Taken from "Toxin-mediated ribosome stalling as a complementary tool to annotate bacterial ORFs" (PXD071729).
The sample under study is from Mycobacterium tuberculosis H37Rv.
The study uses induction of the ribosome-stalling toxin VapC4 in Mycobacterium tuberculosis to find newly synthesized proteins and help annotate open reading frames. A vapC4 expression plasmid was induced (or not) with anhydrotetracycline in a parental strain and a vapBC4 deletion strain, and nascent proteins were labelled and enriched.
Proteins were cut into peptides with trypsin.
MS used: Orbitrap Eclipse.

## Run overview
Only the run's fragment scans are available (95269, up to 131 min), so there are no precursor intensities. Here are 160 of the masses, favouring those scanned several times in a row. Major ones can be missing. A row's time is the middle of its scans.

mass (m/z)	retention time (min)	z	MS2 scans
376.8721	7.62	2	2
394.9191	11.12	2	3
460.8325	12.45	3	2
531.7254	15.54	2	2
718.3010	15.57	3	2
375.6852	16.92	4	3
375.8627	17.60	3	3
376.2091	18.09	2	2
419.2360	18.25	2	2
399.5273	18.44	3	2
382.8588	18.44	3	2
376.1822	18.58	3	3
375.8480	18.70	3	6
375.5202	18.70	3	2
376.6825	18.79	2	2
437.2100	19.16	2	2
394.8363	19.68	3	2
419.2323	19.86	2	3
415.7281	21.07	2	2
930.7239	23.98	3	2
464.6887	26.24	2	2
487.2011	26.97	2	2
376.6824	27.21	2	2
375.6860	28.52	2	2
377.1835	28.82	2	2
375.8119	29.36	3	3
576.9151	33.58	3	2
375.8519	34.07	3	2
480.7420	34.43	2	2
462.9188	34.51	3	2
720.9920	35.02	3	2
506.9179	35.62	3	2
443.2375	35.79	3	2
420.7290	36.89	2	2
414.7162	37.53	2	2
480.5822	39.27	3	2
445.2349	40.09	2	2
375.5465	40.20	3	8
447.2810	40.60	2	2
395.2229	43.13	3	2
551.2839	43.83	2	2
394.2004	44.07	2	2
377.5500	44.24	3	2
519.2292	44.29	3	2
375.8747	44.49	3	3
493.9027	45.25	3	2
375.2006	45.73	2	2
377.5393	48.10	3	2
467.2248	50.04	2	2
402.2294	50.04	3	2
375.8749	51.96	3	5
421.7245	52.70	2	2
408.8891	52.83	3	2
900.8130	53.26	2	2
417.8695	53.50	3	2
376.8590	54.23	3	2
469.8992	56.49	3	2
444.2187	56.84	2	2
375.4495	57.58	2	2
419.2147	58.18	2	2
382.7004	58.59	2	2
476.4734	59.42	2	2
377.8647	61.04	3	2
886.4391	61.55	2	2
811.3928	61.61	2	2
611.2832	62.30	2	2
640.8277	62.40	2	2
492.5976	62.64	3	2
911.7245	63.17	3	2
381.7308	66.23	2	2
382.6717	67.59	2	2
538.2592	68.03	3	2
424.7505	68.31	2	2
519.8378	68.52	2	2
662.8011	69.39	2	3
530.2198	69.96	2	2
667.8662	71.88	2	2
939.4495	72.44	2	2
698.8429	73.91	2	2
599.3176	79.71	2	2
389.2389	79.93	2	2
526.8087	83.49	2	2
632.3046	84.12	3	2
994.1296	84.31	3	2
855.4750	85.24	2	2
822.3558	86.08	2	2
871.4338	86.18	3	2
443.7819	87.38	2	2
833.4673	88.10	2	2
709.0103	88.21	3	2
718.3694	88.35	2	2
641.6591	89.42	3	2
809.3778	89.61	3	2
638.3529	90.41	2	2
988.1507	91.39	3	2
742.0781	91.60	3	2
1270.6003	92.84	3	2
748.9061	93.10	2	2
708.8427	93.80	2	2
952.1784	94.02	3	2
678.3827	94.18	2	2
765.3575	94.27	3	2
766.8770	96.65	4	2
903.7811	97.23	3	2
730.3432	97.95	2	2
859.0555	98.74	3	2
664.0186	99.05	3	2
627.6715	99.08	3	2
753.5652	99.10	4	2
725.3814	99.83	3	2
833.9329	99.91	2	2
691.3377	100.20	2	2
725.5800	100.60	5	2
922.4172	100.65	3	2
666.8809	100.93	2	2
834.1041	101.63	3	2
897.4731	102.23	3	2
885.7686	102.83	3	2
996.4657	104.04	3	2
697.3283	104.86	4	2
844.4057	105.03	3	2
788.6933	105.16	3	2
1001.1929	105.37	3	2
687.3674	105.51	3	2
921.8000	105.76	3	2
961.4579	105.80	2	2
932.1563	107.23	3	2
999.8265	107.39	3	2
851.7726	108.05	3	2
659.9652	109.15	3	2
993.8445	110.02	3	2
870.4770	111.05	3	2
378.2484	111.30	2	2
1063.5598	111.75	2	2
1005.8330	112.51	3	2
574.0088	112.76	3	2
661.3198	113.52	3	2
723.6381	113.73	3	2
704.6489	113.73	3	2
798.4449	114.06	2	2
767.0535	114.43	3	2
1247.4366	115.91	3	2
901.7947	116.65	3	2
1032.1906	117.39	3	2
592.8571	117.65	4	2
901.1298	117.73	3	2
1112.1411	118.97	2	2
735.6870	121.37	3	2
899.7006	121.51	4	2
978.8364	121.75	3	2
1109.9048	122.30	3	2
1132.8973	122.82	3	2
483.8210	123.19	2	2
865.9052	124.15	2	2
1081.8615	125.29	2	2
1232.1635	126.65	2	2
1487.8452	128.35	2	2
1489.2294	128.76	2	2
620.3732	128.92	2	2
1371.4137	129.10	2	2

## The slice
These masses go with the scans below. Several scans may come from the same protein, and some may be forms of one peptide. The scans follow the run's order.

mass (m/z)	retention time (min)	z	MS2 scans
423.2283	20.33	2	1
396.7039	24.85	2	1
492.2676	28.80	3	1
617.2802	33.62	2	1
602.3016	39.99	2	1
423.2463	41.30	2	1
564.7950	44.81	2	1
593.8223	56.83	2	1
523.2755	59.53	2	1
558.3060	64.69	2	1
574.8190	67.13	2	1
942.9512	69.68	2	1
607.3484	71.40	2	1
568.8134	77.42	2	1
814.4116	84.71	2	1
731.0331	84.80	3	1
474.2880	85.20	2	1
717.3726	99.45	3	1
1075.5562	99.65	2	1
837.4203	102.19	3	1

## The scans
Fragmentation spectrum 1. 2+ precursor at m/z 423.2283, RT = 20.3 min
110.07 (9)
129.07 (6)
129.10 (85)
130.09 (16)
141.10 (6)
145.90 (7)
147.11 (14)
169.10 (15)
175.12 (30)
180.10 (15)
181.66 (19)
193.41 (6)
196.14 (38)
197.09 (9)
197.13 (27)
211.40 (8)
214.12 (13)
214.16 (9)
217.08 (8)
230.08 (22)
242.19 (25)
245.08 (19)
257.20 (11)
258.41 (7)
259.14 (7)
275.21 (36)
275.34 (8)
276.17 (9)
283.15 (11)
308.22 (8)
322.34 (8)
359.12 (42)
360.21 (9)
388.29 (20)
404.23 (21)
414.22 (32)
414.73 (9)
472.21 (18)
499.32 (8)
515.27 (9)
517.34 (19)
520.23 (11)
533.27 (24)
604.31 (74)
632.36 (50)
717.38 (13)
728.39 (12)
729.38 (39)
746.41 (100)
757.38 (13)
Peak labels: y1 = 175.12, a2 = 214.16, y2-NH3 = 259.14, y2 = 276.17, y3 = 404.23, parent-H2O++ = 414.22, y4 = 533.27, y5 = 604.31, y6 = 717.38
Proposed peptides:
1. QLAEQTR - near certain
Probably co-isolated: VNDELKK/2 at m/z 423.24, with y1 = 147.11, b2 = 214.12, y2 = 275.21, y3 = 388.29, y4 = 517.34, y5 = 632.36, y6 = 746.41

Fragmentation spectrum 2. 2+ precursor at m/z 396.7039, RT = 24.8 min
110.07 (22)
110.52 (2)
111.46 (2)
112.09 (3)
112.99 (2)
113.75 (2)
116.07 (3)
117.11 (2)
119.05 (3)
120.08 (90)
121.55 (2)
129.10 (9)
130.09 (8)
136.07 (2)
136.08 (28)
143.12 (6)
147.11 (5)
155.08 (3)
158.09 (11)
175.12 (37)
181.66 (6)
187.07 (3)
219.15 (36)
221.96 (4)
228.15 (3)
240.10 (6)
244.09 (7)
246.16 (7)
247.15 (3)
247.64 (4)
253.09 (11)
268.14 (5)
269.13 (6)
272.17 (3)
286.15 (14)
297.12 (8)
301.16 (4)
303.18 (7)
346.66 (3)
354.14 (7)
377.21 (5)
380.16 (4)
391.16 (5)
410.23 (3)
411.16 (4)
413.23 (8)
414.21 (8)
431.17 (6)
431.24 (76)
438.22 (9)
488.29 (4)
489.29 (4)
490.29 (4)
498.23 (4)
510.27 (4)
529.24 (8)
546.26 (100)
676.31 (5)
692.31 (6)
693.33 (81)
Peak labels: none
Proposed peptides: no confident match

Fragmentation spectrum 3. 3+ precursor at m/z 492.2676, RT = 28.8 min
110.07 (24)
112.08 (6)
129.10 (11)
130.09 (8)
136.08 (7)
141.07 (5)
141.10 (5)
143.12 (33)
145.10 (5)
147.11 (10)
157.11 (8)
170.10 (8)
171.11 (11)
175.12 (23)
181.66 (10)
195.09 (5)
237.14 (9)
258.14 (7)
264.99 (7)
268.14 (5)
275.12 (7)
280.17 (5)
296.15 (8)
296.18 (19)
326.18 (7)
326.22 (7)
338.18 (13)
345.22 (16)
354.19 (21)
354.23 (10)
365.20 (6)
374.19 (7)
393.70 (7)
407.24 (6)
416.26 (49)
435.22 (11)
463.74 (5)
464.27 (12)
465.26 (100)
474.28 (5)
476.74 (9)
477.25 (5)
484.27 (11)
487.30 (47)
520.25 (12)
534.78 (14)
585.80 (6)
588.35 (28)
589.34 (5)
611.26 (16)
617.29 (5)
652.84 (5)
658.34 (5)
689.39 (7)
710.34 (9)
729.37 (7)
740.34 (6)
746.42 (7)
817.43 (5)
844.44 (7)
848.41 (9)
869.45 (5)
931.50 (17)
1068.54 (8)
Peak labels: imm H = 110.07, a2 = 143.12, y1-H2O = 157.11, b2 = 171.11, y1 = 175.12, internal HG = 195.09, internal VH = 237.14, internal HH = 275.12, y3 = 345.22, b8++ = 365.20, internal VHH = 374.19, b9++ = 393.70, b4 = 407.24, y4 = 416.26, b10-H2O++ = 435.22, y5 = 487.30, y12++ = 534.78, y6 = 588.35, y14++ = 652.84, b7 = 658.34, y7 = 689.39, b8 = 729.37, y8 = 746.42, b10-H2O = 869.45, y11 = 931.50, y12 = 1068.54
Proposed peptides:
1. AVVHHGGAGTTAAGLR - near certain

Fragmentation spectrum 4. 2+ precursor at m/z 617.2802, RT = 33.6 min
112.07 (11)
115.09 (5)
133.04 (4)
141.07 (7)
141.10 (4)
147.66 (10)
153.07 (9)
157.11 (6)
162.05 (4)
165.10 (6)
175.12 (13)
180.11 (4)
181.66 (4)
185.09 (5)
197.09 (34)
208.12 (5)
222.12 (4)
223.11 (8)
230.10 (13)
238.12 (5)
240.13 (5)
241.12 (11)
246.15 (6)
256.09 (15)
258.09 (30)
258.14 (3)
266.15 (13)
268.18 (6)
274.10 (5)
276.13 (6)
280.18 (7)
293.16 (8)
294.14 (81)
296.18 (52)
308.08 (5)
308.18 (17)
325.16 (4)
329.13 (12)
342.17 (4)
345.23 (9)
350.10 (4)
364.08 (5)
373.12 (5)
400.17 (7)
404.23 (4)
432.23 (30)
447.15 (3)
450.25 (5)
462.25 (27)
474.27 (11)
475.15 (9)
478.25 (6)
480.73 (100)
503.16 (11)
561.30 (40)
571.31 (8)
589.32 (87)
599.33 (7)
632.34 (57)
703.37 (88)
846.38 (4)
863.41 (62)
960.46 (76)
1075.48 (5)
Peak labels: imm C(cam) = 133.04, b2-H2O = 141.07, y1-H2O = 157.11, y1 = 175.12, internal PC(+57.02)-CO = 230.10, y2 = 246.15, b3-H2O = 256.09, internal PC(+57.02) = 258.09, b3 = 274.10, internal PC(+57.02)A = 329.13, y3 = 345.23, internal DPC(+57.02) = 373.12, internal PC(+57.02)AA = 400.17, y4 = 474.27, y9++ = 480.73, y5 = 561.30, y6 = 632.34, y7 = 703.37, y8-NH3 = 846.38, y8 = 863.41, y9 = 960.46, y10 = 1075.48
Proposed peptides:
1. ASDPC(+57.02)AASEVAR - near certain

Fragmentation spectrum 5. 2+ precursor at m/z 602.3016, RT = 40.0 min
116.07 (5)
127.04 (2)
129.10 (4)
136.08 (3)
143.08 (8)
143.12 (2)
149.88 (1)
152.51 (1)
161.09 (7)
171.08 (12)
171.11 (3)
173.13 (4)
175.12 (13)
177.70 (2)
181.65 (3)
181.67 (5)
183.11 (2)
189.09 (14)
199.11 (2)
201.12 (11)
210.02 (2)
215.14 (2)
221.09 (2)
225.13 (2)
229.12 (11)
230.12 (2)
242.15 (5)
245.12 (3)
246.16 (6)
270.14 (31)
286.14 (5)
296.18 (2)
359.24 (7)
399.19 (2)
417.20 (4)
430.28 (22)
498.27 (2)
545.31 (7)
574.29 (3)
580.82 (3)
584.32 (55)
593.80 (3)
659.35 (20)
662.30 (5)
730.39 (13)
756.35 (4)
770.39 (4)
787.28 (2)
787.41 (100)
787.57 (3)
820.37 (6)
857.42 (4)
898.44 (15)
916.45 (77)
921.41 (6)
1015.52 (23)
Peak labels: a2 = 161.09, b2-H2O = 171.08, internal TV-CO = 173.13, y1 = 175.12, internal TV-H2O = 183.11, b2 = 189.09, internal TV = 201.12, internal VE = 229.12, y2 = 246.16, b3-H2O = 270.14, internal VEG = 286.14, y3 = 359.24, b4-H2O = 399.19, b4 = 417.20, y4 = 430.28, y5 = 545.31, y6 = 659.35, y7 = 730.39, y8 = 787.41, y9-H2O = 898.44, y9 = 916.45, y10 = 1015.52
Proposed peptides:
1. STVEGANDALAR - near certain

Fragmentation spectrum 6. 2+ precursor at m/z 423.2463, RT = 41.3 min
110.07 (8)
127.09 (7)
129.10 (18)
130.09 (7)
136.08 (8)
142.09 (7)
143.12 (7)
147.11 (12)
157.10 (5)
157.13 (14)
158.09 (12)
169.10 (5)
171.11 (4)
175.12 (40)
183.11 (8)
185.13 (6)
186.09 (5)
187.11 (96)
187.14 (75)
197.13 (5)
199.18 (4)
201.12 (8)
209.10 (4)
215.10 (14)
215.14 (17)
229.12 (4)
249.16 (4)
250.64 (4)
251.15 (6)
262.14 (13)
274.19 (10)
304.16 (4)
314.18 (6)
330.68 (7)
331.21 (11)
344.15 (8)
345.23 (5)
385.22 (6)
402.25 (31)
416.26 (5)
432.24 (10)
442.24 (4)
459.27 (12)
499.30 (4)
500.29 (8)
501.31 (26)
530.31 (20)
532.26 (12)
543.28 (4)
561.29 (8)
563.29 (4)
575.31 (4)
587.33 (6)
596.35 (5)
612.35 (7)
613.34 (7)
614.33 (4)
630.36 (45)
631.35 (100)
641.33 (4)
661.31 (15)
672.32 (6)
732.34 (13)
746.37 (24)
Peak labels: y1-NH3 = 158.09, y1 = 175.12, a2 = 187.14, b2-H2O = 197.13, b2 = 215.14, y3 = 345.23, y4-NH3 = 442.24, y4 = 459.27, y5 = 530.31, y6-H2O = 613.34, y6-NH3 = 614.33, y6 = 631.35
Proposed peptides:
1. TLTANGLR - near certain
Probably co-isolated: DVEVAGVR/2 at m/z 422.73, with b2 = 215.10, y2 = 274.19, y3 = 331.21, b3 = 344.15, y4 = 402.25, y6 = 630.36

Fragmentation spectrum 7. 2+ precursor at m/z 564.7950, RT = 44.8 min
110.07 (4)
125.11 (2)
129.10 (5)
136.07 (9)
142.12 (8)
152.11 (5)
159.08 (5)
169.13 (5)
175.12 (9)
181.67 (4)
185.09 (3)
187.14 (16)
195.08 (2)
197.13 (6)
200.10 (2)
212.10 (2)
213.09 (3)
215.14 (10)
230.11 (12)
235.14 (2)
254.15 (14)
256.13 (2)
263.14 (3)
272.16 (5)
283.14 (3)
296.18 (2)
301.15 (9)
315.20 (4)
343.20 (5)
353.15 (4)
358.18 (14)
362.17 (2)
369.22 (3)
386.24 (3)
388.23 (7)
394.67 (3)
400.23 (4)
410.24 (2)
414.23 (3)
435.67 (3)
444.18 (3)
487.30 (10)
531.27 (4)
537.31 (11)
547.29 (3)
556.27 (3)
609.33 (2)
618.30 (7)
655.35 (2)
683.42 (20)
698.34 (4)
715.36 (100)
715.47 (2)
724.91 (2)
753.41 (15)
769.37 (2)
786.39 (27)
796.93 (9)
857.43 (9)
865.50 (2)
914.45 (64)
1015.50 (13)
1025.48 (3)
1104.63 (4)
Peak labels: internal TG = 159.08, y1 = 175.12, internal PS = 185.09, a2 = 187.14, b2-H2O = 197.13, internal GAA = 200.10, internal TGA-H2O = 212.10, b2 = 215.14, internal TGA = 230.11, b3-H2O = 254.15, internal APS = 256.13, b3 = 272.16, internal TGAA = 301.15, a4 = 315.20, b4 = 343.20, y7++ = 358.18, a5 = 386.24, y4 = 400.23, b5 = 414.23, y5 = 531.27, y6 = 618.30, y7-NH3 = 698.34, y7 = 715.36, y8-NH3 = 769.37, y8 = 786.39, y10 = 914.45, y11 = 1015.50
Proposed peptides:
1. LTGAAPSMAGPR - near certain

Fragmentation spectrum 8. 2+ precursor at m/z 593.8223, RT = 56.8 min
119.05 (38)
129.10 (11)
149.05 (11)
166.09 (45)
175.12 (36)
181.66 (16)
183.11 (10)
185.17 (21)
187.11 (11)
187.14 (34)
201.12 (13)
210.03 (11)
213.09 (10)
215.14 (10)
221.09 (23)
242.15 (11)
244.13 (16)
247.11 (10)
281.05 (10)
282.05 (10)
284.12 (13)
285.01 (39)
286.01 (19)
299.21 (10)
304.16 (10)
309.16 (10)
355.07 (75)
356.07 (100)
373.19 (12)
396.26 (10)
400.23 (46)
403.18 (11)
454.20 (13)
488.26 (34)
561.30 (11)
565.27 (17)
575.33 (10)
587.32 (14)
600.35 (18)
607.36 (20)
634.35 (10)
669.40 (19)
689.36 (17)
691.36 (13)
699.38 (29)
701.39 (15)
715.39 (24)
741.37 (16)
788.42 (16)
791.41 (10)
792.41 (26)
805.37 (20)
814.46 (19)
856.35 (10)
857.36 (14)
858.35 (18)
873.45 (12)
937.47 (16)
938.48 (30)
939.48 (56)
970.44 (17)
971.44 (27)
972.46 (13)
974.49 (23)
Peak labels: y1 = 175.12, a2 = 185.17, b3 = 373.19, y6 = 488.26, y7 = 587.32, b6 = 699.38, y8 = 715.39, y9 = 814.46, b10-NH3 = 938.48, y10 = 974.49
Proposed peptides:
1. VLC(+57.02)VQVGAAGGR - near certain
Probably co-isolated: KGLPPNPDATSTSLPGAR/3 at m/z 593.65, with b3 = 299.21, b4 = 396.26, y4 = 400.23, y6 = 600.35, b6 = 607.36, y7 = 701.39, y8 = 788.42

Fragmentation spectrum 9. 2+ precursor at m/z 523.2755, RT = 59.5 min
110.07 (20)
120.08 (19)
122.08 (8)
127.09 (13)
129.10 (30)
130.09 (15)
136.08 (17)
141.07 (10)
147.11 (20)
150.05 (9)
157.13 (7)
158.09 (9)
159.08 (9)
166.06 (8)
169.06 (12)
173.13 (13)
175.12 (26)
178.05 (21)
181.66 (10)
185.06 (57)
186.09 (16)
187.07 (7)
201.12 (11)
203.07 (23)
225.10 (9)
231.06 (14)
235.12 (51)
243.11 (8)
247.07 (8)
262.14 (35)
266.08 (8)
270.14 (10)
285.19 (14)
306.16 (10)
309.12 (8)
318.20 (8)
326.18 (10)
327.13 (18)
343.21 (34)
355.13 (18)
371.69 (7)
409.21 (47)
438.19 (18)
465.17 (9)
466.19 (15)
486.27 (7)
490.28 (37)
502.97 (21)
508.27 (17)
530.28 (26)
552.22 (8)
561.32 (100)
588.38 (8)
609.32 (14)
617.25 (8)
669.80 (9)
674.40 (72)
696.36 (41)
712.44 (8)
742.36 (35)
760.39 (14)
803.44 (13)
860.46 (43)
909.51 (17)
Peak labels: imm F = 120.08, a2 = 158.09, b2-NH3 = 169.06, y1 = 175.12, b2 = 186.09, b3-H2O = 225.10, b3 = 243.11, y3-NH3 = 326.18, y3 = 343.21, b4-NH3 = 355.13, y4 = 490.28, y5 = 561.32, y6 = 674.40, y7 = 803.44, y8 = 860.46
Proposed peptides:
1. ANGEIAFPAR - near certain

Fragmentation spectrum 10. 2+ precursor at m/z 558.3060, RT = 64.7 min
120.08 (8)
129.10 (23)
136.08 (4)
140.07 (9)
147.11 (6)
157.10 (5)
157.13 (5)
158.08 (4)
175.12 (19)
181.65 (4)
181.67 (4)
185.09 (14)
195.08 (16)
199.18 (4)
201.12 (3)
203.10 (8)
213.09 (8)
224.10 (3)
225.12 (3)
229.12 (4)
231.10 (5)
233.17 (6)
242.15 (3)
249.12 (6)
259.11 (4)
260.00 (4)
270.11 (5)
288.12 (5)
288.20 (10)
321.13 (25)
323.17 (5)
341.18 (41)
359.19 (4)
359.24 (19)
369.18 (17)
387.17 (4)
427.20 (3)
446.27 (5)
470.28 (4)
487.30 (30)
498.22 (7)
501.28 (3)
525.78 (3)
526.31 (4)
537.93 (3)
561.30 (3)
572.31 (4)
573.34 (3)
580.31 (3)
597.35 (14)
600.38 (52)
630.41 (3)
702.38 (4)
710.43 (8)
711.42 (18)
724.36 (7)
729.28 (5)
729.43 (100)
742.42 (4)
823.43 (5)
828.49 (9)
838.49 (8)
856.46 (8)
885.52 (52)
Peak labels: internal GV-CO = 129.10, internal GV = 157.10, y1 = 175.12, internal VE-CO = 201.12, a2 = 203.10, b2-H2O = 213.09, internal VE = 229.12, b2 = 231.10, internal LQ = 242.15, b3-H2O = 270.11, b3 = 288.12, y2 = 288.20, y3 = 359.24, b4-H2O = 369.18, y4-NH3 = 470.28, y4 = 487.30, b5-H2O = 498.22, y5 = 600.38, y6-H2O = 711.42, y6 = 729.43, y7 = 828.49, y8 = 885.52
Proposed peptides:
1. ETGVELQALR - near certain
Probably co-isolated: EFGALATHLR/2 at m/z 557.80, with y4 = 526.31, y5 = 597.35, y6 = 710.43, y8 = 838.49

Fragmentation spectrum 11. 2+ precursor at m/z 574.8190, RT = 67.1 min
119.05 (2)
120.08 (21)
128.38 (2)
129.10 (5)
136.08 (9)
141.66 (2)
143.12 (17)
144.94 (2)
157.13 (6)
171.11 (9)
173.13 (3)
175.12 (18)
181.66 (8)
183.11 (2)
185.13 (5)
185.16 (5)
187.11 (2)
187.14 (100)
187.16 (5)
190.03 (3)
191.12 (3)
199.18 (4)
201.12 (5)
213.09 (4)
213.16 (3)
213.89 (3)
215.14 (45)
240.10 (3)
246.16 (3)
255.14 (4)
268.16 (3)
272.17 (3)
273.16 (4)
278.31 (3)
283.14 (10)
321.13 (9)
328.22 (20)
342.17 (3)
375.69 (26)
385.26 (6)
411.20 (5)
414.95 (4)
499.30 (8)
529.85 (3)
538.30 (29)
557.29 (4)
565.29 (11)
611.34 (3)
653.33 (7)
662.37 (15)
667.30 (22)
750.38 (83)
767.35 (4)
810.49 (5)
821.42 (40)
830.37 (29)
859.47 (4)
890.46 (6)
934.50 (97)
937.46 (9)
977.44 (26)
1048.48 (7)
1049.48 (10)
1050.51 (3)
Peak labels: imm Y = 136.08, internal LA-CO = 157.13, internal VT-CO = 173.13, y1 = 175.12, internal VT-H2O = 183.11, internal LA = 185.13, a2 = 187.14, internal VT = 201.12, internal PD = 213.09, b2 = 215.14, b3 = 328.22, y6++ = 375.69, y4 = 538.30, b6 = 611.34, y5 = 653.33, y6 = 750.38, y7 = 821.42, y8 = 934.50
Proposed peptides:
1. TILAPDYVTR - near certain
Probably co-isolated: VAFYEEYAR/2 at m/z 574.27, with b2 = 171.11, y2 = 246.16, y5 = 667.30, y6 = 830.37, y7 = 977.44, y8 = 1048.48

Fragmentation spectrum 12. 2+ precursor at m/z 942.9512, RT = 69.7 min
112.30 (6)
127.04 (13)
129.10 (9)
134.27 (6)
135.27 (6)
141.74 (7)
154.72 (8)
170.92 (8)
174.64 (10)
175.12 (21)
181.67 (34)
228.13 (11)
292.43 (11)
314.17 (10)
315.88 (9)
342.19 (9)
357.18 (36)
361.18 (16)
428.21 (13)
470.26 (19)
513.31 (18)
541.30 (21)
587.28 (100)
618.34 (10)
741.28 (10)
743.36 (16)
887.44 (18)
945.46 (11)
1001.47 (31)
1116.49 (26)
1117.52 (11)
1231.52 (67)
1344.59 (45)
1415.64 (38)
Peak labels: y1 = 175.12, b3 = 228.13, internal EIA = 314.17, b4 = 357.18, y3 = 361.18, b5 = 470.26, a6 = 513.31, b6 = 541.30, y5 = 587.28, y7 = 743.36, y10 = 1001.47, y11 = 1116.49, y12 = 1231.52, y13 = 1344.59, y14 = 1415.64
Proposed peptides:
1. AGVEIAIDDNGSGVPEGER - near certain

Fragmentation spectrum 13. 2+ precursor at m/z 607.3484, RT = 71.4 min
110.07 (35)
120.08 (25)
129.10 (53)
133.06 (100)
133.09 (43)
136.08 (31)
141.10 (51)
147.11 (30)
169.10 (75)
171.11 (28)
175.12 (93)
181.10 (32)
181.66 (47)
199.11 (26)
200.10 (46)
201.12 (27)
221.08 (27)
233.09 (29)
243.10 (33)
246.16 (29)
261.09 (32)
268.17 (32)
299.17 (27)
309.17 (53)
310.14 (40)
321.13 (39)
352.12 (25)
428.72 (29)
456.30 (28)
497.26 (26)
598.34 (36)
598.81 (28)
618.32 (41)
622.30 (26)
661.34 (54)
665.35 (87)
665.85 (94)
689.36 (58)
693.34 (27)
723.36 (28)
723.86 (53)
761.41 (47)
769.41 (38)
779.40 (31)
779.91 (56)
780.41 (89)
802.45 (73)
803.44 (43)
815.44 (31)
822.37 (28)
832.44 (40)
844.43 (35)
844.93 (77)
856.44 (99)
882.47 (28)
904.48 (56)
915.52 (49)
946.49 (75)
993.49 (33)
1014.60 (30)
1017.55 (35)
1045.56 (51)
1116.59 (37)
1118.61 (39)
Peak labels: y1 = 175.12, b2 = 200.10, y2 = 246.16, b3 = 299.17, parent-H2O++ = 598.34, y6 = 618.32, y7 = 689.36, y8 = 802.45, y9 = 915.52, y10 = 1014.60
Proposed peptides:
1. QAVILASGLDAR - near certain

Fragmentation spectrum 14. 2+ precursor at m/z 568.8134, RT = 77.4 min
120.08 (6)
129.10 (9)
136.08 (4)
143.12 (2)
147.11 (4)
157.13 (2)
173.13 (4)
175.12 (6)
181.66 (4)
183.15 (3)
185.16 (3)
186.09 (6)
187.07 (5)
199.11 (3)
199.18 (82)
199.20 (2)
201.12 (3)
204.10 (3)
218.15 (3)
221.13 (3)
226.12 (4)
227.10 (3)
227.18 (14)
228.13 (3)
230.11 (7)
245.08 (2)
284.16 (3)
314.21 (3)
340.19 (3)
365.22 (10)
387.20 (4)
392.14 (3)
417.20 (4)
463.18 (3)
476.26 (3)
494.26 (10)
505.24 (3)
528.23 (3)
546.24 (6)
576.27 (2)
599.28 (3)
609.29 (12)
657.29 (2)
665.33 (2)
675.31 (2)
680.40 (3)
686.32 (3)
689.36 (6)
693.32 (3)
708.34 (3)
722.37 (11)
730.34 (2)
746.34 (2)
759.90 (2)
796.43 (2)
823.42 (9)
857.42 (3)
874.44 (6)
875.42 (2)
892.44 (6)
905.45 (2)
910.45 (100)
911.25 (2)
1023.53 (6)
Peak labels: imm F = 120.08, y1-H2O = 129.10, y1 = 147.11, a2 = 199.18, y2-NH3 = 201.12, y2 = 218.15, b2 = 227.18, internal DE = 245.08, b3 = 314.21, y3 = 365.22, internal DEF = 392.14, internal STID = 417.20, internal DEFA = 463.18, y4 = 494.26, y5 = 609.29, y6 = 722.37, y7 = 823.42, y8-H2O = 892.44, y8 = 910.45, y9 = 1023.53
Proposed peptides:
1. LISTIDEFAK - near certain

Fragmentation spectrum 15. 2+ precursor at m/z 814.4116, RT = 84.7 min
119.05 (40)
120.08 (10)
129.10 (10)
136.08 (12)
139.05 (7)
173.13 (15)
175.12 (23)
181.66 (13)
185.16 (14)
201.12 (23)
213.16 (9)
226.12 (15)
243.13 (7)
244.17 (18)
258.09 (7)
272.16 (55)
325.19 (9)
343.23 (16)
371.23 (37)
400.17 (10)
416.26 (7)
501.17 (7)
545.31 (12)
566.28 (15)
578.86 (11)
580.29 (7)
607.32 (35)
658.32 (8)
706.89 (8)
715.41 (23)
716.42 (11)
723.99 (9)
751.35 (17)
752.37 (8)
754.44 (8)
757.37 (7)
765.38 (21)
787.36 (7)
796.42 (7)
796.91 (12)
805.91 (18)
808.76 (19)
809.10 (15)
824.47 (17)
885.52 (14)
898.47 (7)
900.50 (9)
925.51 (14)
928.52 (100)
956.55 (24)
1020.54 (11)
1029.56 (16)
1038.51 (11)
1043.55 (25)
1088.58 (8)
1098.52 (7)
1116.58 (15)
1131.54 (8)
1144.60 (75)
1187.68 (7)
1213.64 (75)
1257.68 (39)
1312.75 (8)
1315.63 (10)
Peak labels: y1 = 175.12, internal PC(+57.02)AA = 400.17, y3 = 416.26, y4 = 545.31, y11++ = 607.32, y6 = 715.41, y8 = 885.52, y9 = 956.55, y10 = 1116.58, y11 = 1213.64
Proposed peptides:
1. GDIEPC(+57.02)AAVGLELQR - near certain

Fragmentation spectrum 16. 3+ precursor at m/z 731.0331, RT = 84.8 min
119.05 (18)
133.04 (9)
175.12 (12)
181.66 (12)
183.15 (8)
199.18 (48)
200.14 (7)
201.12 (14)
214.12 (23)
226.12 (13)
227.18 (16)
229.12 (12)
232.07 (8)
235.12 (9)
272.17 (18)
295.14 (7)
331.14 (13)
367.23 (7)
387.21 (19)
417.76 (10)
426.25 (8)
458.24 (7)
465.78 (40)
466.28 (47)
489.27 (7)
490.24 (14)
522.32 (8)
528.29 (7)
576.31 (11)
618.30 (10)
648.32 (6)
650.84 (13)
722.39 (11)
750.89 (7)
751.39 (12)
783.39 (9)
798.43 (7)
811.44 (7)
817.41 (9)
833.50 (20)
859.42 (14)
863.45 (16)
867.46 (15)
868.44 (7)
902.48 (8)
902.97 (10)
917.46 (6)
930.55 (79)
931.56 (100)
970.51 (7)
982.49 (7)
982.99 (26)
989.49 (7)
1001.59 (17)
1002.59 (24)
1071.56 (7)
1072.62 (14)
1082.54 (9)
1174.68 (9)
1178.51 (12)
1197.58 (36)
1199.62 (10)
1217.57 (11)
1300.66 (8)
Peak labels: imm C(cam) = 133.04, y1 = 175.12, b2 = 226.12, y16+++ = 618.30, y9 = 1071.56, y11 = 1199.62
Proposed peptides:
1. QPLEHYHSGALTAHKSVC(+57.02)R - long shot
2. VNIEVAPHNPAMDALQPAM(+15.99)R as its M+1 isotope - long shot
The evidence is split between these peptides.
Probably co-isolated: IIC(+57.02)AVEENSTAAPPLTHIPR/3 at m/z 730.38, with b2 = 227.18, y2 = 272.17, b3 = 387.21, y4 = 522.32, y7 = 833.50, y8 = 930.55, y9 = 1001.59

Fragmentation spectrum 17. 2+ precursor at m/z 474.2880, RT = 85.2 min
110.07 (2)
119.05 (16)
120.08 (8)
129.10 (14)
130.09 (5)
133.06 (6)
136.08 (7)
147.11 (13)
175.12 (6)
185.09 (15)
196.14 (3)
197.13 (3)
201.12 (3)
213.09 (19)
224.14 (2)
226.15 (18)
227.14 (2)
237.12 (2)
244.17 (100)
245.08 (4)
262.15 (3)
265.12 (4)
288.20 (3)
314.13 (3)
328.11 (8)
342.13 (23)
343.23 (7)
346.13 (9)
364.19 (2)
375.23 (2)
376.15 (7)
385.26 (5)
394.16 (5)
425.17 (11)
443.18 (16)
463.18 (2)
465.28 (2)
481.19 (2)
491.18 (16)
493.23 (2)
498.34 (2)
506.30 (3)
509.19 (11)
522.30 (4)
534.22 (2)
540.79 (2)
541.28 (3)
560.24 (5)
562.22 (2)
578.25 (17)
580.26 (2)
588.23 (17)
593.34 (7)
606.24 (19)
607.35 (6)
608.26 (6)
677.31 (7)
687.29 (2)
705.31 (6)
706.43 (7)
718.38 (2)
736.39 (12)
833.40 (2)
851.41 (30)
Peak labels: imm F = 120.08, y1 = 175.12, b2-H2O = 224.14, y2 = 262.15, y3 = 375.23, parent-H2O++ = 465.28, y4 = 522.30, y5 = 593.34, y6 = 706.43
Proposed peptides:
1. QLIAFISR - very likely

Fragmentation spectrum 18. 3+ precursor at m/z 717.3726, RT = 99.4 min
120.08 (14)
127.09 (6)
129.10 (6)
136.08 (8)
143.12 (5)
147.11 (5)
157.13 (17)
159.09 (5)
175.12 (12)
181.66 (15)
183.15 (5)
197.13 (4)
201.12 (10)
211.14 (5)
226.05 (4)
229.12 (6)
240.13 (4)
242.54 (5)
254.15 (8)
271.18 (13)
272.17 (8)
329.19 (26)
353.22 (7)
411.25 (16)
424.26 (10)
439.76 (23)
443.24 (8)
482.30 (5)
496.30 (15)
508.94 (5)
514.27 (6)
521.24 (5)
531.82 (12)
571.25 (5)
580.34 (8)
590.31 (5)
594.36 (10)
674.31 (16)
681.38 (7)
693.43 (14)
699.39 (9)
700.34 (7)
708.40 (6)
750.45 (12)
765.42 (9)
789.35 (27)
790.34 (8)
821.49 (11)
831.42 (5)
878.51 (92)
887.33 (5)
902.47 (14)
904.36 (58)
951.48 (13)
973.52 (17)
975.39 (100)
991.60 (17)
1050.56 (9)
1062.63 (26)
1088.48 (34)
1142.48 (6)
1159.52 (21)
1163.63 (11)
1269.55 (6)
Peak labels: y1 = 175.12, a2 = 183.15, b2 = 211.14, internal PAA = 240.13, y2 = 272.17, y3 = 329.19, b4 = 353.22, internal PAALA = 424.26, y5 = 514.27, y11-H2O++ = 571.25, b7 = 594.36, y6 = 674.31, b8 = 693.43, b9 = 750.45, b10 = 821.49, b11 = 878.51, y8-NH3 = 887.33, y8 = 904.36, y9 = 975.39, b12 = 991.60, b13 = 1062.63, y10 = 1088.48, y11-NH3 = 1142.48, y11 = 1159.52
Proposed peptides:
1. IPAALAGVGAGLAIADDC(+57.02)ANGPR - near certain

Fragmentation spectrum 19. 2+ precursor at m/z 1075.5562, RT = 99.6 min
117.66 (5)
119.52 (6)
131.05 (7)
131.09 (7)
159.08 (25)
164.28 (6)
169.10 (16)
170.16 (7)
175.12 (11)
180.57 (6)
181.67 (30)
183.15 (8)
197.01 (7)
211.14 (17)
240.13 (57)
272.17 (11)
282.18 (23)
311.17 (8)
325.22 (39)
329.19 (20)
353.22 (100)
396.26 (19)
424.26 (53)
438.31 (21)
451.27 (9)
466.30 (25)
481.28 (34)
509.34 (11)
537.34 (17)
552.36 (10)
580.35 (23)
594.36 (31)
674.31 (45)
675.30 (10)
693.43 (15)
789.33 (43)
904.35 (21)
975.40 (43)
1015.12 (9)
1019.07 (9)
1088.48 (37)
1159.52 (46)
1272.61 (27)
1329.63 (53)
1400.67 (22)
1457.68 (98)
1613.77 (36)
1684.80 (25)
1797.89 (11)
The same neutral mass as scan 18, in a different charge state and at about the same time. Recurring here: that scan's y1, y2, y3, y6, y8, y9, y10 and y11.
Peak labels: internal PA = 169.10, y1 = 175.12, a2 = 183.15, b2 = 211.14, internal PAA = 240.13, y2 = 272.17, b3 = 282.18, a4 = 325.22, y3 = 329.19, b4 = 353.22, internal PAALA = 424.26, a5 = 438.31, b5 = 466.30, internal PAALAG = 481.28, b6 = 537.34, b7 = 594.36, y6 = 674.31, b8 = 693.43, y7 = 789.33, y8 = 904.35, y9 = 975.40, y10 = 1088.48, y11 = 1159.52, y12 = 1272.61, y13 = 1329.63, y14 = 1400.67, y15 = 1457.68, y17 = 1613.77, y18 = 1684.80, y19 = 1797.89
Proposed peptides:
1. IPAALAGVGAGLAIADDC(+57.02)ANGPR - near certain

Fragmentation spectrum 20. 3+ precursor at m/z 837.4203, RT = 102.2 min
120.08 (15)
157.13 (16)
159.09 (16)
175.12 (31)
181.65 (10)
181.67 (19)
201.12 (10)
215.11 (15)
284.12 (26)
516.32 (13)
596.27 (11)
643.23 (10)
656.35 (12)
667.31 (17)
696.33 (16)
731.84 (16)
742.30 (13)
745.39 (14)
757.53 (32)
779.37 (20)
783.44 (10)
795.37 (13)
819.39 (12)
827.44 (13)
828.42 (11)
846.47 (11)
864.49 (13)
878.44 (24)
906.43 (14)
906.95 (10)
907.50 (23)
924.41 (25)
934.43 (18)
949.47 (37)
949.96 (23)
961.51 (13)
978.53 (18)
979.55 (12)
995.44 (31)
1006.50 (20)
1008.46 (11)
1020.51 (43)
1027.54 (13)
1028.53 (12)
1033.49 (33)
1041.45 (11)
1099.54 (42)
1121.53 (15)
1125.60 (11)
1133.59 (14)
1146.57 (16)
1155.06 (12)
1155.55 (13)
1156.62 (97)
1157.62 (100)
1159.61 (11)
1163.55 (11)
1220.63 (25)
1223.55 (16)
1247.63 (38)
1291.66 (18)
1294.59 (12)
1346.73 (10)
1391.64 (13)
Peak labels: a2 = 157.13, y1 = 175.12, y4 = 516.32, y13-H2O++ = 745.39, y17++ = 949.47, y10 = 1156.62, y10 iso1 = 1157.62
Proposed peptides:
1. LAQGELSTSDDHVPVDITDLLDR as its M+1 isotope - toss-up

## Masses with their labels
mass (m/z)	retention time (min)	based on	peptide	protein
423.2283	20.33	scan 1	QLAEQTR	prrB
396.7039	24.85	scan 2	no label	-
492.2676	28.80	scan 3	AVVHHGGAGTTAAGLR	Rv1524 (or a close relative)
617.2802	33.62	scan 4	ASDPC(+57.02)AASEVAR	Rv0203
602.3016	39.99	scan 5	STVEGANDALAR	hns
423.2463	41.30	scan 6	TLTANGLR	ppx1
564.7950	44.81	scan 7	LTGAAPSMAGPR	ppx1
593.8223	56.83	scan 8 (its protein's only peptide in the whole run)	VLC(+57.02)VQVGAAGGR	tilS (rests on one peptide)
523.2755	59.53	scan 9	ANGEIAFPAR	Rv1524
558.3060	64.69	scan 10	ETGVELQALR	ppx1
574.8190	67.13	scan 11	TILAPDYVTR	Rv1524
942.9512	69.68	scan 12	AGVEIAIDDNGSGVPEGER	prrB
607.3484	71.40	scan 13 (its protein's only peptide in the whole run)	QAVILASGLDAR	Rv3787c (rests on one peptide)
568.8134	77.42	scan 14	LISTIDEFAK	ppx1
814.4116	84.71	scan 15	GDIEPC(+57.02)AAVGLELQR	Rv1524
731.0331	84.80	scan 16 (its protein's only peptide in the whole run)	QPLEHYHSGALTAHKSVC(+57.02)R (only a guess)	Uncharacterized protein (A0A2I7WB07), if the peptide is right (rests on one peptide)
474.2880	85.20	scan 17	QLIAFISR	ppx1
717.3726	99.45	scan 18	IPAALAGVGAGLAIADDC(+57.02)ANGPR	Conserved protein (O06803)
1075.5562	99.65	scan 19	IPAALAGVGAGLAIADDC(+57.02)ANGPR	Conserved protein (O06803)
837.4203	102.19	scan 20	LAQGELSTSDDHVPVDITDLLDR as its M+1 isotope (uncertain)	prrB, if the peptide is right

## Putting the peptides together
- Scans 1 and 12: 2 peptides of Sensor-type histidine kinase PrrB (prrB, P9WGK7). These scans cover residues 178-184 and 372-390 of its 446 residues. Scan 20 may belong here too.
- Scans 3, 9, 11 and 15: 4 peptides of Uncharacterized glycosyltransferase Rv1524 (Rv1524, P9WN07). These scans cover residues 12-26, 139-148, 314-329 and 375-384 of its 414 residues. 1 of the peptides could also come from a close relative.
- Scans 6, 7, 10, 14 and 17: 5 peptides of Exopolyphosphatase 1 (ppx1, P9WHV5). These scans cover residues 56-65, 99-108, 219-230 and 234-249 of its 344 residues.